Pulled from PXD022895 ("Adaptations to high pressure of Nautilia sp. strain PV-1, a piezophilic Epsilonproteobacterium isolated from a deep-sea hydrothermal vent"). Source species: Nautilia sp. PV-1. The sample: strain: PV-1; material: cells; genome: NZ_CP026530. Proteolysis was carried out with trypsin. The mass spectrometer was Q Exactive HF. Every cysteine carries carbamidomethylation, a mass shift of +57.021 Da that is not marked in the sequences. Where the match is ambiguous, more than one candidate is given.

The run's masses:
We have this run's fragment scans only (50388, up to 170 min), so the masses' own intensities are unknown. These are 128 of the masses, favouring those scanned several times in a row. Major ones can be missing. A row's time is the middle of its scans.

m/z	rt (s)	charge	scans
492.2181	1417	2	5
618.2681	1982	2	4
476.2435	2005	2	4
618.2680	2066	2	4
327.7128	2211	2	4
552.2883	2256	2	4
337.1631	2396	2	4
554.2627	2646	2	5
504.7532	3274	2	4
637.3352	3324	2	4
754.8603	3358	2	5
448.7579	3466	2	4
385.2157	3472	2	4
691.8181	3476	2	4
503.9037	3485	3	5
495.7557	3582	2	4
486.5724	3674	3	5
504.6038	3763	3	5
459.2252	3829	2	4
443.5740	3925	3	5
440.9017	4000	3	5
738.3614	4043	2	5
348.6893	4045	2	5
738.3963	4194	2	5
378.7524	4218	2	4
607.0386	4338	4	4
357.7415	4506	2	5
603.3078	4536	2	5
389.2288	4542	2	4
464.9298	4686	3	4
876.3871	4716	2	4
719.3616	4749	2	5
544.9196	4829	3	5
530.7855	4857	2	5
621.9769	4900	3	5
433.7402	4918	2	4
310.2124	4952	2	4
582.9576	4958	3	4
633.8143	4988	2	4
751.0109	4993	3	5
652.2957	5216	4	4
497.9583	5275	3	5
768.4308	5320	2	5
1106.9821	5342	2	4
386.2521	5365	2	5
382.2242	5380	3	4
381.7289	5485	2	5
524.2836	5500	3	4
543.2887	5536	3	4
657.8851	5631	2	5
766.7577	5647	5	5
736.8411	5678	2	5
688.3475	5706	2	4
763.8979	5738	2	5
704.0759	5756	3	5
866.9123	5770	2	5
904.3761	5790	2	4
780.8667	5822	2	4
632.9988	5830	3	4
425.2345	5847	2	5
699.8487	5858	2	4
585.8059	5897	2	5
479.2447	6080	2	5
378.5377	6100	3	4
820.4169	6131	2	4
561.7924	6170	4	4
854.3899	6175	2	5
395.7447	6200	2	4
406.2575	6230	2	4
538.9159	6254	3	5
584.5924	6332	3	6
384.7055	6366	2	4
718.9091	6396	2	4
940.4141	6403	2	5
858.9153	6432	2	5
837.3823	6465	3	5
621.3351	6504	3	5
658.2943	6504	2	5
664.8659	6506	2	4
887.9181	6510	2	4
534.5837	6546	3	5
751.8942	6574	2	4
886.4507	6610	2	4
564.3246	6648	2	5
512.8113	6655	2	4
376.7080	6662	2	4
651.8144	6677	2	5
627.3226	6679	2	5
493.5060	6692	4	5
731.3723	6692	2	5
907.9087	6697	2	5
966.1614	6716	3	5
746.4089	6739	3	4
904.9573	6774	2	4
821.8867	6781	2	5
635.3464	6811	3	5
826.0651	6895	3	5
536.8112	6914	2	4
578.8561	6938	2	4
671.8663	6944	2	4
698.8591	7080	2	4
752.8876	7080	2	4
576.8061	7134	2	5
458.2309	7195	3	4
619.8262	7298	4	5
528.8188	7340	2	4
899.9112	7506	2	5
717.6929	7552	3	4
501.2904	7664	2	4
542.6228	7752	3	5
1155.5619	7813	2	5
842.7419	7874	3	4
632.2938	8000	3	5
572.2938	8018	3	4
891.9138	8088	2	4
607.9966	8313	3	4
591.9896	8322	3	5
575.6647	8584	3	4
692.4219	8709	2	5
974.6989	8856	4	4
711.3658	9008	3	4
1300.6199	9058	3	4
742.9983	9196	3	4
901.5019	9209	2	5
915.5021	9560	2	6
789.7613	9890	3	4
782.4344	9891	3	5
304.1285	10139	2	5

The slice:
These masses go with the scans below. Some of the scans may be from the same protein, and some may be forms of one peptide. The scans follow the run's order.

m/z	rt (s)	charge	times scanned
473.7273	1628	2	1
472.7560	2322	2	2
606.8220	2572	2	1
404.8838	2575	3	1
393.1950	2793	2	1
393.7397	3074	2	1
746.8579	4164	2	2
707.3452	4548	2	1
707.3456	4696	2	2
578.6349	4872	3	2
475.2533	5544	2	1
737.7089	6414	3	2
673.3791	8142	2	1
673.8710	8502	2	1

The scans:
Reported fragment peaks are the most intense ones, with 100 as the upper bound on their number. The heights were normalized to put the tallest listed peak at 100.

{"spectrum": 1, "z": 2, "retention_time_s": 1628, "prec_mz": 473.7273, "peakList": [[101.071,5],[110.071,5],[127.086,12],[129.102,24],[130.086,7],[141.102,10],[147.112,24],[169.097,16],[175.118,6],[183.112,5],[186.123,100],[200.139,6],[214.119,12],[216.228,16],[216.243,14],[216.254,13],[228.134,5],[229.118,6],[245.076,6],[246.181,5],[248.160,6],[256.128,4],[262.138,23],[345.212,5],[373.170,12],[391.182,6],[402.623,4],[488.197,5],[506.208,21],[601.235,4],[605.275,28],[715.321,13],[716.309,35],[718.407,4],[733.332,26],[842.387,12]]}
Explained peaks: 101.071 -> immonium Q, 129.102 -> y1-H2O, 130.086 -> y1-NH3, 147.112 -> y1, 186.123 -> a2, 200.139 -> VQ-CO internal, 214.119 -> b2, 228.134 -> VQ internal, 245.076 -> DE internal, 262.138 -> y2, 373.170 -> y3-H2O, 391.182 -> y3, 488.197 -> y4-H2O, 506.208 -> y4, 605.275 -> y5, 715.321 -> y6-H2O, 716.309 -> y6-NH3, 733.332 -> y6
Peptide: NVQVDEDK 99%
From: Transcription termination/antitermination protein NusA (nusA, B9L7T5, Nautilia profundicola)

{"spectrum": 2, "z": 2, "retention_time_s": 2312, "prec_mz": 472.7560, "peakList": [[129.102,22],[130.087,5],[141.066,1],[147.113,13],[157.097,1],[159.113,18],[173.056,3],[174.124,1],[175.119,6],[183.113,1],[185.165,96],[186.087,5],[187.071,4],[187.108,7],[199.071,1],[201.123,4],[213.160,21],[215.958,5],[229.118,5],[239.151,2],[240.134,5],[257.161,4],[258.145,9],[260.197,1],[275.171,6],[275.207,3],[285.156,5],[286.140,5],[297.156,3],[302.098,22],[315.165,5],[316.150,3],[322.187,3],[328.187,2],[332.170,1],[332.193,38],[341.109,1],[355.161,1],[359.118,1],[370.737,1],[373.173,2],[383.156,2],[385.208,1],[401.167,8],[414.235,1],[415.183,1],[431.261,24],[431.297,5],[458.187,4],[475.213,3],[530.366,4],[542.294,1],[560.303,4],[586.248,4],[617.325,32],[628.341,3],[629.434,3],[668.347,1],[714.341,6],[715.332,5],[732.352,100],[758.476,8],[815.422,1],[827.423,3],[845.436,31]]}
Explained peaks: 129.102 -> y1-H2O, 130.087 -> y1-NH3, 147.113 -> y1, 157.097 -> VG internal, 173.056 -> DG internal, 185.165 -> a2, 186.087 -> GQ internal, 187.071 -> GE internal, 201.123 -> LD-CO internal, 213.160 -> b2, 229.118 -> LD internal, 257.161 -> y2-H2O, 258.145 -> y2-NH3, 275.171 -> y2, 285.156 -> VGQ internal, 286.140 -> LDG internal, 302.098 -> DGE internal, 315.165 -> y3-NH3, 328.187 -> b3, 332.193 -> y3, 385.208 -> b4, 401.167 -> DGEV internal, 414.235 -> y4-NH3, 415.183 -> LDGE internal, 431.261 -> y4, 542.294 -> y5-H2O, 560.303 -> y5, 617.325 -> y6, 714.341 -> y7-H2O, 715.332 -> y7-NH3, 732.352 -> y7, 827.423 -> y8-H2O, 845.436 -> y8
Peptide: VLDGEVGQK 99%
From: C4-dicarboxylate-binding periplasmic protein (NAMH_1492, B9L694, Nautilia profundicola)

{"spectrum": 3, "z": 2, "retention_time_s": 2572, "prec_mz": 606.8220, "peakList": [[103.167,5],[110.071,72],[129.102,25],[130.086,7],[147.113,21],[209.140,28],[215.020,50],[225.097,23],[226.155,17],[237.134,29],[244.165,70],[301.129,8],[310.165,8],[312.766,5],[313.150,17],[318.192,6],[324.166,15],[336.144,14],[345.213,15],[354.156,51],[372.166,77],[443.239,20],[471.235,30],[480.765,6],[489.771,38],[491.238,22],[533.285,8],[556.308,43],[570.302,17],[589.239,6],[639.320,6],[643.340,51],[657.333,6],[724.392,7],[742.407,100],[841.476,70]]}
Explained peaks: 110.071 -> immonium H, 129.102 -> y1-H2O, 130.086 -> y1-NH3, 147.113 -> y1, 209.140 -> HV-CO internal, 225.097 -> SH internal, 226.155 -> y2-H2O, 237.134 -> HV internal, 244.165 -> y2, 313.150 -> PNT internal, 324.166 -> SHV internal, 345.213 -> y3, 354.156 -> b3-H2O, 372.166 -> b3, 443.239 -> a4, 471.235 -> b4, 480.765 -> y9-H2O(2+), 489.771 -> y9(2+), 533.285 -> y10(2+), 556.308 -> y5, 570.302 -> b5, 639.320 -> b6-H2O, 643.340 -> y6, 657.333 -> b6, 724.392 -> y7-H2O, 742.407 -> y7, 841.476 -> y8
Peptide: FSHVVSPNTPK 99%
From: C4-dicarboxylate-binding periplasmic protein (NAMH_1492, B9L694, Nautilia profundicola)

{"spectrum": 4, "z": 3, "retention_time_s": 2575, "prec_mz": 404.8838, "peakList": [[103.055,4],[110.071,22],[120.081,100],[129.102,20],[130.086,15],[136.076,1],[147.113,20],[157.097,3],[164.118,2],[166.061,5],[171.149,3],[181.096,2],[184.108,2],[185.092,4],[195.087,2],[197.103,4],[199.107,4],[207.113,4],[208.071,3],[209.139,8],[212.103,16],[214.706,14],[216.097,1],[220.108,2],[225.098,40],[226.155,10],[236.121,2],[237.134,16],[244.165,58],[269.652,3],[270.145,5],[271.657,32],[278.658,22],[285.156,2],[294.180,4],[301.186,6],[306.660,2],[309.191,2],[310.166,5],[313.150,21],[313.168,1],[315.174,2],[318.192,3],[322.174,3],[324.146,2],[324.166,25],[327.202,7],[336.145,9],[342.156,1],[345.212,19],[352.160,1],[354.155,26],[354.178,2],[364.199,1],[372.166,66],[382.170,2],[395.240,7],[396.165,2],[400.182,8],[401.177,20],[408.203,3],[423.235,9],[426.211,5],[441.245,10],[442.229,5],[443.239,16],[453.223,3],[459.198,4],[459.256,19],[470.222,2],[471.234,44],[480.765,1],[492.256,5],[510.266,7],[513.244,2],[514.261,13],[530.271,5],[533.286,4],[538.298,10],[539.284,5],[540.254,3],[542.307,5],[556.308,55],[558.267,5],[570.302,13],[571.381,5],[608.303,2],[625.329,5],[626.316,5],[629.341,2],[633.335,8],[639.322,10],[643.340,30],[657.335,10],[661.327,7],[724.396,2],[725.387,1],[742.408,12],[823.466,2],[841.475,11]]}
Same neutral mass as scan 3, in a different charge state and at about the same time. The peaks in common include that scan's y1, y2, y3, y5, y6, y7, y8 and y10(2+).
Explained peaks: 110.071 -> immonium H, 120.081 -> immonium F, 129.102 -> y1-H2O, 130.086 -> y1-NH3, 147.113 -> y1, 157.097 -> SP-CO internal, 181.096 -> TP-H2O internal, 184.108 -> PN-CO internal, 185.092 -> SP internal, 197.103 -> SH-CO internal, 199.107 -> TP internal, 207.113 -> a2, 209.139 -> HV-CO internal, 212.103 -> PN internal, 216.097 -> NT internal, 225.098 -> SH internal, 226.155 -> y2-H2O, 236.121 -> b4(2+), 237.134 -> HV internal, 244.165 -> y2, 269.652 -> y5-H2O(2+), 270.145 -> y5-NH3(2+), 278.658 -> y5(2+), 313.150 -> PNT internal, 313.168 -> y6-H2O(2+), 322.174 -> y6(2+), 324.166 -> SHV internal, 327.202 -> y3-H2O, 345.212 -> y3, 354.155 -> b3-H2O, 372.166 -> b3, 400.182 -> SPNT internal, 423.235 -> SHVV internal, 441.245 -> y4-H2O, 442.229 -> y4-NH3, 443.239 -> a4, 453.223 -> b4-H2O, 459.256 -> y4, 471.234 -> b4, 480.765 -> y9-H2O(2+), 533.286 -> y10(2+), 538.298 -> y5-H2O, 539.284 -> y5-NH3, 542.307 -> a5, 556.308 -> y5, 570.302 -> b5, 625.329 -> y6-H2O, 626.316 -> y6-NH3, 629.341 -> a6, 639.322 -> b6-H2O, 643.340 -> y6, 657.335 -> b6, 724.396 -> y7-H2O, 725.387 -> y7-NH3, 742.408 -> y7, 823.466 -> y8-H2O, 841.475 -> y8
Peptide: FSHVVSPNTPK 99%
From: C4-dicarboxylate-binding periplasmic protein (NAMH_1492, B9L694, Nautilia profundicola)

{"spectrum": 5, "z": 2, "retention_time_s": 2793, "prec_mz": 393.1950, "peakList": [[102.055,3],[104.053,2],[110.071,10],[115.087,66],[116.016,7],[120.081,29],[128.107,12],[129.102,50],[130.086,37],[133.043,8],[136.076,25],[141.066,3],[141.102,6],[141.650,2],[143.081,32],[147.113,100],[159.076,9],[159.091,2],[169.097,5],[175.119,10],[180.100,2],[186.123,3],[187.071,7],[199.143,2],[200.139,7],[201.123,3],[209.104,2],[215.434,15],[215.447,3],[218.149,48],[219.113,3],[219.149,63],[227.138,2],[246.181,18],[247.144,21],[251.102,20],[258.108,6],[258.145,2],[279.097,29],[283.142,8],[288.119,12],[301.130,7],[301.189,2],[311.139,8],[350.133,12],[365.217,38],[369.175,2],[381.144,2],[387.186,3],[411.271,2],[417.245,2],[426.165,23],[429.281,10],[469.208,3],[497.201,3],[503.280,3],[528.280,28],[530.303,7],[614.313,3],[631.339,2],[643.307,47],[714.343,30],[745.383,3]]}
Explained peaks: 115.087 -> a2, 120.081 -> immonium F, 129.102 -> y1-H2O, 130.086 -> y1-NH3, 136.076 -> immonium Y, 143.081 -> b2, 147.113 -> y1, 159.076 -> AD-CO internal, 187.071 -> AD internal, 200.139 -> y2-H2O, 201.123 -> y2-NH3, 218.149 -> y2, 219.113 -> FA internal, 251.102 -> DY-CO internal, 258.108 -> b3, 279.097 -> DY internal, 283.142 -> YF-CO internal, 311.139 -> YF internal, 350.133 -> ADY internal, 365.217 -> y3, 426.165 -> DYF internal, 497.201 -> ADYF internal, 528.280 -> y4, 643.307 -> y5, 714.343 -> y6
Peptide: AADYFAK 99%
From: C4-dicarboxylate-binding periplasmic protein (NAMH_1492, B9L694, Nautilia profundicola)

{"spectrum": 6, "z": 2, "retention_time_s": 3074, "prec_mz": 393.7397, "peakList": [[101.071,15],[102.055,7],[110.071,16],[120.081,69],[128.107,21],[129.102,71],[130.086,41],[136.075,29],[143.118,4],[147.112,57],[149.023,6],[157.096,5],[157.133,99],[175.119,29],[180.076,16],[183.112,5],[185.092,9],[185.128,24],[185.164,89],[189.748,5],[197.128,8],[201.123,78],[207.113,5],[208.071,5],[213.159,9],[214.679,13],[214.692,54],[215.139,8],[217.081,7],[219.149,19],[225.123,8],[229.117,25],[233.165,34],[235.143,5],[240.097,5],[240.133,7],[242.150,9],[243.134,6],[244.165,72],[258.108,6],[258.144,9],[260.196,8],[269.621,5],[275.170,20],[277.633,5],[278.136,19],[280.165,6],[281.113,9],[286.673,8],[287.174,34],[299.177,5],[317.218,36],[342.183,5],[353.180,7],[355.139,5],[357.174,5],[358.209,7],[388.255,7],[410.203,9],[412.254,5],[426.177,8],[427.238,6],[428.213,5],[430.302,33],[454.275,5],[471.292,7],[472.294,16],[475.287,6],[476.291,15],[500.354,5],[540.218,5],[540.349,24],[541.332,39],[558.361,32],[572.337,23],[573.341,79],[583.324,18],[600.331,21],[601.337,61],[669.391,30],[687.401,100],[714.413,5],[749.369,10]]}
Explained peaks: 101.071 -> immonium Q, 102.055 -> immonium E, 129.102 -> y1-H2O, 130.086 -> y1-NH3, 147.112 -> y1, 201.123 -> a2, 229.117 -> b2, 260.196 -> y2, 317.218 -> y3, 357.174 -> b3, 412.254 -> QLGL internal, 428.213 -> EQLG internal, 430.302 -> y4, 541.332 -> y5-NH3, 558.361 -> y5, 669.391 -> y6-H2O, 687.401 -> y6
Peptide: VEQLGLK 95%
From: Probable endonuclease 4 (nfo, B9L9K0, Nautilia profundicola)

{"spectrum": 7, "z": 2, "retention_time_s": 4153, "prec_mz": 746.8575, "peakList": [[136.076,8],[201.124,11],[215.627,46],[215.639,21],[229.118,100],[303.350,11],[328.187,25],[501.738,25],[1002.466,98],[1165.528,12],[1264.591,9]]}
Explained peaks: 136.076 -> immonium Y, 201.124 -> a2, 229.118 -> b2, 328.187 -> b3, 501.738 -> y9(2+), 1002.466 -> y9, 1165.528 -> y10, 1264.591 -> y11
Peptide: VEVYPNAQLCGDK 90%
From: C4-dicarboxylate-binding periplasmic protein (NAMH_1492, B9L694, Nautilia profundicola)

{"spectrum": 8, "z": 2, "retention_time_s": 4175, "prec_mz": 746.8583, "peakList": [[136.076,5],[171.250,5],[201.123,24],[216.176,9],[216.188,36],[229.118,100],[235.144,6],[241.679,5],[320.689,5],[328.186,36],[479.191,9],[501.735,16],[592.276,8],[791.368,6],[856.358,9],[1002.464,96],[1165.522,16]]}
The same precursor as scan 7 and at about the same time. The peaks in common include scan 7's b2, b3, y9, y9(2+) and y10.
Explained peaks: 136.076 -> immonium Y, 201.123 -> a2, 229.118 -> b2, 328.186 -> b3, 479.191 -> y4, 501.735 -> y9(2+), 592.276 -> y5, 791.368 -> y7, 1002.464 -> y9, 1165.522 -> y10
Peptide: VEVYPNAQLCGDK 99%
From: C4-dicarboxylate-binding periplasmic protein (NAMH_1492, B9L694, Nautilia profundicola)

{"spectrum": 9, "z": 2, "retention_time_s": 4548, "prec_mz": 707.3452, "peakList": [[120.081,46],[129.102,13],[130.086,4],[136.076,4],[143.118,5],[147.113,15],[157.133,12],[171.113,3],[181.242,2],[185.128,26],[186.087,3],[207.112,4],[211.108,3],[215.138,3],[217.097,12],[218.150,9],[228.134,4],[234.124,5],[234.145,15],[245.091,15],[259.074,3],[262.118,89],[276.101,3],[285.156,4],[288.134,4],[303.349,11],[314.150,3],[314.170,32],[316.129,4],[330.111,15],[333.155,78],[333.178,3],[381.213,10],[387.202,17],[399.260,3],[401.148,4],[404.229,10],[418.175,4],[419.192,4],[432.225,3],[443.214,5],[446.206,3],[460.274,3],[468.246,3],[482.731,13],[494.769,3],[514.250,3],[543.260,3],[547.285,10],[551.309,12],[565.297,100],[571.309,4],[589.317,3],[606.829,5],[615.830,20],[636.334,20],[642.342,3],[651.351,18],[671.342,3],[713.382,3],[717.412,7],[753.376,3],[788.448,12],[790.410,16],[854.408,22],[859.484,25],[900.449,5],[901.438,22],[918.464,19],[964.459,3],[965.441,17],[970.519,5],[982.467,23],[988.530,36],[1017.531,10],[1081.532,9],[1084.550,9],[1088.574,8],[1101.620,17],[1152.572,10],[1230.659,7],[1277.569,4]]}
Explained peaks: 120.081 -> immonium F, 129.102 -> y1-H2O, 130.086 -> y1-NH3, 143.118 -> AV-CO internal, 147.113 -> y1, 171.113 -> AV internal, 186.087 -> NA internal, 228.134 -> VQ internal, 234.124 -> a2, 234.145 -> y2, 245.091 -> b2-NH3, 262.118 -> b2, 276.101 -> QM(ox) internal, 285.156 -> NAV internal, 316.129 -> b3-NH3, 333.155 -> b3, 381.213 -> y3, 404.229 -> a4, 418.175 -> QM(ox)AA internal, 419.192 -> y8-NH3(2+), 432.225 -> b4, 446.206 -> AVQM(ox) internal, 468.246 -> y4, 482.731 -> y9-H2O(2+), 543.260 -> b5-NH3, 547.285 -> y5-H2O, 565.297 -> y5, 636.334 -> y6, 790.410 -> y8-CH4SO, 854.408 -> y8, 918.464 -> y9-CH4SO, 964.459 -> y9-H2O, 965.441 -> y9-NH3, 982.467 -> y9, 1017.531 -> y10-CH4SO, 1081.532 -> y10, 1088.574 -> y11-CH4SO, 1152.572 -> y11
Peptide: FNAVQM(ox)AAPSFSK 99%
From: C4-dicarboxylate-binding periplasmic protein (NAMH_1492, B9L694, Nautilia profundicola)
Likely co-fragmented peptide: LAEIEAAKEELAK/2 at m/z 707.89, with 185.128 -> b2, 218.150 -> y2, 314.170 -> b3, 460.274 -> y4, 589.317 -> y5, 717.412 -> y6, 788.448 -> y7, 859.484 -> y8, 988.530 -> y9, 1084.550 -> b10, 1101.620 -> y10, 1230.659 -> y11

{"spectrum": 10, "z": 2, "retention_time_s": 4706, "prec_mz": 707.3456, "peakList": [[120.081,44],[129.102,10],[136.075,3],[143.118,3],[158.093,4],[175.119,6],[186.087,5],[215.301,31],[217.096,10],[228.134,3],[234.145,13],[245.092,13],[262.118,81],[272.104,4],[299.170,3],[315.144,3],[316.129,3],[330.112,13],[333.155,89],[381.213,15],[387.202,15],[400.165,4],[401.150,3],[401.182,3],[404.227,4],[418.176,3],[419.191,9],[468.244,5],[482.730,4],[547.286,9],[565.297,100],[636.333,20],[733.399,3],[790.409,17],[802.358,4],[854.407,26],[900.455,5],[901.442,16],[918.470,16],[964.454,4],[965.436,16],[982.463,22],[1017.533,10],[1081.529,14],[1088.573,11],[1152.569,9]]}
The same precursor as scan 9, but 3 min later. The peaks in common include scan 9's y3, y4, y5, y6, y8, y9, y10 and y11.
Explained peaks: 120.081 -> immonium F, 129.102 -> y1-H2O, 158.093 -> NA-CO internal, 186.087 -> NA internal, 228.134 -> VQ internal, 234.145 -> y2, 245.092 -> b2-NH3, 262.118 -> b2, 299.170 -> AVQ internal, 315.144 -> b3-H2O, 316.129 -> b3-NH3, 333.155 -> b3, 381.213 -> y3, 418.176 -> QM(ox)AA internal, 419.191 -> y8-NH3(2+), 468.244 -> y4, 482.730 -> y9-H2O(2+), 547.286 -> y5-H2O, 565.297 -> y5, 636.333 -> y6, 790.409 -> y8-CH4SO, 854.407 -> y8, 918.470 -> y9-CH4SO, 964.454 -> y9-H2O, 965.436 -> y9-NH3, 982.463 -> y9, 1017.533 -> y10-CH4SO, 1081.529 -> y10, 1088.573 -> y11-CH4SO, 1152.569 -> y11
Peptide: FNAVQM(ox)AAPSFSK 99%
From: C4-dicarboxylate-binding periplasmic protein (NAMH_1492, B9L694, Nautilia profundicola)

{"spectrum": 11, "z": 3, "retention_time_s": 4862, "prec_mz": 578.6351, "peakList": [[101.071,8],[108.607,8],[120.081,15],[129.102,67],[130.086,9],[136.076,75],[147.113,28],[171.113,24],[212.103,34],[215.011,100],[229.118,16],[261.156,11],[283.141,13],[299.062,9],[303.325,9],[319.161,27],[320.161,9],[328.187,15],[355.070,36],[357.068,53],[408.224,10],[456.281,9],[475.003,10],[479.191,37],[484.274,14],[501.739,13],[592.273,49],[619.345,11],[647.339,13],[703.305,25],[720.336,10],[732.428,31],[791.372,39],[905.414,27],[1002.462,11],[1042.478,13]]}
Relative to scan 8, the neutral mass is about 241.18 Da heavier. Recurring here: that scan's y4, y5, y7, y9 and y9(2+).
Explained peaks: 101.071 -> immonium Q, 129.102 -> y1-H2O, 130.086 -> y1-NH3, 136.076 -> immonium Y, 147.113 -> y1, 212.103 -> PN internal, 229.118 -> VE internal, 283.141 -> PNA internal, 319.161 -> y3, 328.187 -> VEV internal, 456.281 -> KVEV internal, 479.191 -> y4, 501.739 -> y9(2+), 592.273 -> y5, 619.345 -> b11-H2O(2+), 703.305 -> y6-NH3, 720.336 -> y6, 732.428 -> b6, 791.372 -> y7, 905.414 -> y8, 1002.462 -> y9
Peptide: IKVEVYPNAQLCGDK 99%
From: C4-dicarboxylate-binding periplasmic protein (NAMH_1492, B9L694, Nautilia profundicola)

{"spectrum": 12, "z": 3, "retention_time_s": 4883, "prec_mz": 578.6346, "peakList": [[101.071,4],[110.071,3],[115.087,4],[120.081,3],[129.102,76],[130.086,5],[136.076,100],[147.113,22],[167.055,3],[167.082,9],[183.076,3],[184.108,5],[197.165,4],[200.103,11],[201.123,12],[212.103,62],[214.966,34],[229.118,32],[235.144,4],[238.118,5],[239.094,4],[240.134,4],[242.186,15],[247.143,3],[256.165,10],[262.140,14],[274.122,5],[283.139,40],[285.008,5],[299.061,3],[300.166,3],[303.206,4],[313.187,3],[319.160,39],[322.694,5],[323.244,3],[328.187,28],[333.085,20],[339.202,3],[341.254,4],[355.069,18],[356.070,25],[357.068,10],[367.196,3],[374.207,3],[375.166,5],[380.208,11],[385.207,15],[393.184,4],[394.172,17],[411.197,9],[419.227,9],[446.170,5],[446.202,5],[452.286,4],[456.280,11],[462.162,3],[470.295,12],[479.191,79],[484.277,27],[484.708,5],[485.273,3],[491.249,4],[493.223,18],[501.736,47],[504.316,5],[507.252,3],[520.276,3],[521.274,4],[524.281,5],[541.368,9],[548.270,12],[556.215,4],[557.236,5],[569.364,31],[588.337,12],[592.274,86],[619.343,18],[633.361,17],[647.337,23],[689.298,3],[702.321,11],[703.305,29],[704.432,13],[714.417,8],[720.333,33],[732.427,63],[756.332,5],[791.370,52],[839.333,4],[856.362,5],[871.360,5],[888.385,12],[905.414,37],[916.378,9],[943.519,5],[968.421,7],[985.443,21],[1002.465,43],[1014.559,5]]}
Same precursor as scan 11 and at about the same time. The peaks in common include that scan's y3, y4, y5, y6, y7, y8, y9 and y9(2+).
Explained peaks: 101.071 -> immonium Q, 129.102 -> y1-H2O, 130.086 -> y1-NH3, 136.076 -> immonium Y, 147.113 -> y1, 184.108 -> PN-CO internal, 200.103 -> AQ internal, 201.123 -> VE-CO internal, 212.103 -> PN internal, 229.118 -> VE internal, 242.186 -> b2, 262.140 -> y2, 274.122 -> LC internal, 283.139 -> PNA internal, 313.187 -> AQL internal, 319.160 -> y3, 323.244 -> b3-H2O, 328.187 -> VEV internal, 333.085 -> CGD internal, 341.254 -> b3, 375.166 -> YPN internal, 411.197 -> PNAQ internal, 446.170 -> LCGD internal, 446.202 -> YPNA internal, 452.286 -> b4-H2O, 456.280 -> KVEV internal, 462.162 -> y4-NH3, 470.295 -> b4, 479.191 -> y4, 491.249 -> VEVY internal, 493.223 -> y9-NH3(2+), 501.736 -> y9(2+), 524.281 -> PNAQL internal, 541.368 -> a5, 569.364 -> b5, 592.274 -> y5, 619.343 -> b11-H2O(2+), 702.321 -> y6-H2O, 703.305 -> y6-NH3, 704.432 -> a6, 714.417 -> b6-H2O, 720.333 -> y6, 732.427 -> b6, 791.370 -> y7, 888.385 -> y8-NH3, 905.414 -> y8, 943.519 -> b8, 985.443 -> y9-NH3, 1002.465 -> y9, 1014.559 -> b9
Peptide: IKVEVYPNAQLCGDK 99%
From: C4-dicarboxylate-binding periplasmic protein (NAMH_1492, B9L694, Nautilia profundicola)

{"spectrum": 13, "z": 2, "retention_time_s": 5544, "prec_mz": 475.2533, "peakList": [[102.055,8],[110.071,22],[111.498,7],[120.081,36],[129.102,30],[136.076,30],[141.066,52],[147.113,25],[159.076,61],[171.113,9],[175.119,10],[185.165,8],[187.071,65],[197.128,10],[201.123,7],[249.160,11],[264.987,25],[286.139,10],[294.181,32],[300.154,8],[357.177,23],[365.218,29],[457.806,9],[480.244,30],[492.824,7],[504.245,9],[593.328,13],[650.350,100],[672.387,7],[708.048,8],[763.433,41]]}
Explained peaks: 102.055 -> immonium E, 120.081 -> immonium F, 129.102 -> y1-H2O, 147.113 -> y1, 159.076 -> a2, 171.113 -> IG internal, 187.071 -> b2, 286.139 -> GID internal, 294.181 -> y2, 300.154 -> b3, 357.177 -> b4, 365.218 -> y3, 480.244 -> y4, 593.328 -> y5, 650.350 -> y6, 763.433 -> y7
Peptide: GEIGIDAFK 99%
From: Probable endonuclease 4 (nfo, B9L9K0, Nautilia profundicola)

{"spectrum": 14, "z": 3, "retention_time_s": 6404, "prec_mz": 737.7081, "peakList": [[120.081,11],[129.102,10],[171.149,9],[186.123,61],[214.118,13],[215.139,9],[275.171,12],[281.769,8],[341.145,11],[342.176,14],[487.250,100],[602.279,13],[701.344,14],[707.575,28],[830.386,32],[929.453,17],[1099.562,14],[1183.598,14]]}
Explained peaks: 129.102 -> y1-H2O, 186.123 -> a2, 214.118 -> b2, 275.171 -> y2, 341.145 -> PDQ internal, 342.176 -> b3, 487.250 -> y4, 602.279 -> y5, 701.344 -> y6, 830.386 -> y7, 929.453 -> y8, 1099.562 -> y10, 1183.598 -> b11
Peptide: NVQVDEDKALAVVEVDPDQK 99%
From: Transcription termination/antitermination protein NusA (nusA, B9L7T5, Nautilia profundicola)

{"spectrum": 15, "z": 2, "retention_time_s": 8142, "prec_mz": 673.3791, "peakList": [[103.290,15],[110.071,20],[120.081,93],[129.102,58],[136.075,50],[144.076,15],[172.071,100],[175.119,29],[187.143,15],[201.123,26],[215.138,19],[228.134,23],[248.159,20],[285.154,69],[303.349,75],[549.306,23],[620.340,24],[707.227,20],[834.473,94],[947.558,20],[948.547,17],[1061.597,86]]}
Explained peaks: 129.102 -> y1-H2O, 144.076 -> a2, 172.071 -> b2, 187.143 -> IT-CO internal, 215.138 -> IT internal, 228.134 -> IN internal, 248.159 -> y2, 285.154 -> b3, 549.306 -> y5, 620.340 -> y6, 834.473 -> y8, 947.558 -> y9, 1061.597 -> y10
Peptide: NGINITLAGMLTK 99%
From: Transcription termination/antitermination protein NusA (nusA, B9L7T5, Nautilia profundicola)

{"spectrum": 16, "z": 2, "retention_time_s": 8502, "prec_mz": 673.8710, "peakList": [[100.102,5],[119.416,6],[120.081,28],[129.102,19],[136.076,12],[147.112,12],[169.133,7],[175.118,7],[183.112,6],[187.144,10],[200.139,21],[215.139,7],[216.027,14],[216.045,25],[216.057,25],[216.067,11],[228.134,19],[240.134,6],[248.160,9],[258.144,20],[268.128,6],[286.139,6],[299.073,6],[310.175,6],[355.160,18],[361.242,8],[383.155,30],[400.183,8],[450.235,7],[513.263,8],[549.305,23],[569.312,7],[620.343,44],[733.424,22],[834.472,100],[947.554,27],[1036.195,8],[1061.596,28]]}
Compared with scan 15, the neutral mass is about 0.98 Da heavier. Recurring here: that scan's y2, y5, y6, y8, y9 and y10. Moved by the same mass: scan 15's b3 to 286.139.
Explained peaks: 129.102 -> y1-H2O, 147.112 -> y1, 187.144 -> IT-CO internal, 200.139 -> IN-CO internal, 215.139 -> IT internal, 228.134 -> IN internal, 248.160 -> y2, 258.144 -> a3, 268.128 -> b3-H2O, 286.139 -> b3, 361.242 -> y3, 383.155 -> b4-NH3, 400.183 -> b4, 513.263 -> b5, 549.305 -> y5, 620.343 -> y6, 733.424 -> y7, 834.472 -> y8, 947.554 -> y9, 1061.596 -> y10
Peptide: N(deam)GINITLAGMLTK 95%
From: Transcription termination/antitermination protein NusA (nusA, B9L7T5, Nautilia profundicola)

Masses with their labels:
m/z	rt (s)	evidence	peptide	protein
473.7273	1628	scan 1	NVQVDEDK	nusA
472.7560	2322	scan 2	VLDGEVGQK	C4-dicarboxylate-binding periplasmic protein (B9L694)
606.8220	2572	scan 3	FSHVVSPNTPK	C4-dicarboxylate-binding periplasmic protein (B9L694)
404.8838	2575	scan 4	FSHVVSPNTPK	C4-dicarboxylate-binding periplasmic protein (B9L694)
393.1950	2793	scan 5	AADYFAK	C4-dicarboxylate-binding periplasmic protein (B9L694)
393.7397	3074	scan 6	VEQLGLK	nfo
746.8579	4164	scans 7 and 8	VEVYPNAQLCGDK	C4-dicarboxylate-binding periplasmic protein (B9L694)
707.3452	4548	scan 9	FNAVQM(ox)AAPSFSK	C4-dicarboxylate-binding periplasmic protein (B9L694)
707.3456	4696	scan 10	FNAVQM(ox)AAPSFSK	C4-dicarboxylate-binding periplasmic protein (B9L694)
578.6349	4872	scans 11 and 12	IKVEVYPNAQLCGDK	C4-dicarboxylate-binding periplasmic protein (B9L694)
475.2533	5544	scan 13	GEIGIDAFK	nfo
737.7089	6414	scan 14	NVQVDEDKALAVVEVDPDQK	nusA
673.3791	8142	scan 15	NGINITLAGMLTK	nusA
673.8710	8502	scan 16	N(deam)GINITLAGMLTK	nusA

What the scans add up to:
- Scans 1, 14, 15 and 16: 3 peptides of Transcription termination/antitermination protein NusA (nusA, B9L7T5, Nautilia profundicola). These scans cover residues 295-314 and 321-333 of its 357 residues.
- Scans 2, 3, 4, 5, 7, 8, 9, 10, 11 and 12: 6 peptides of C4-dicarboxylate-binding periplasmic protein (NAMH_1492, B9L694, Nautilia profundicola). These scans cover residues 26-36, 39-45, 55-69, 77-89 and 115-123 of its 329 residues.
- Scans 6 and 13: 2 peptides of Probable endonuclease 4 (nfo, B9L9K0, Nautilia profundicola). These scans cover residues 98-104 and 237-245 of its 281 residues.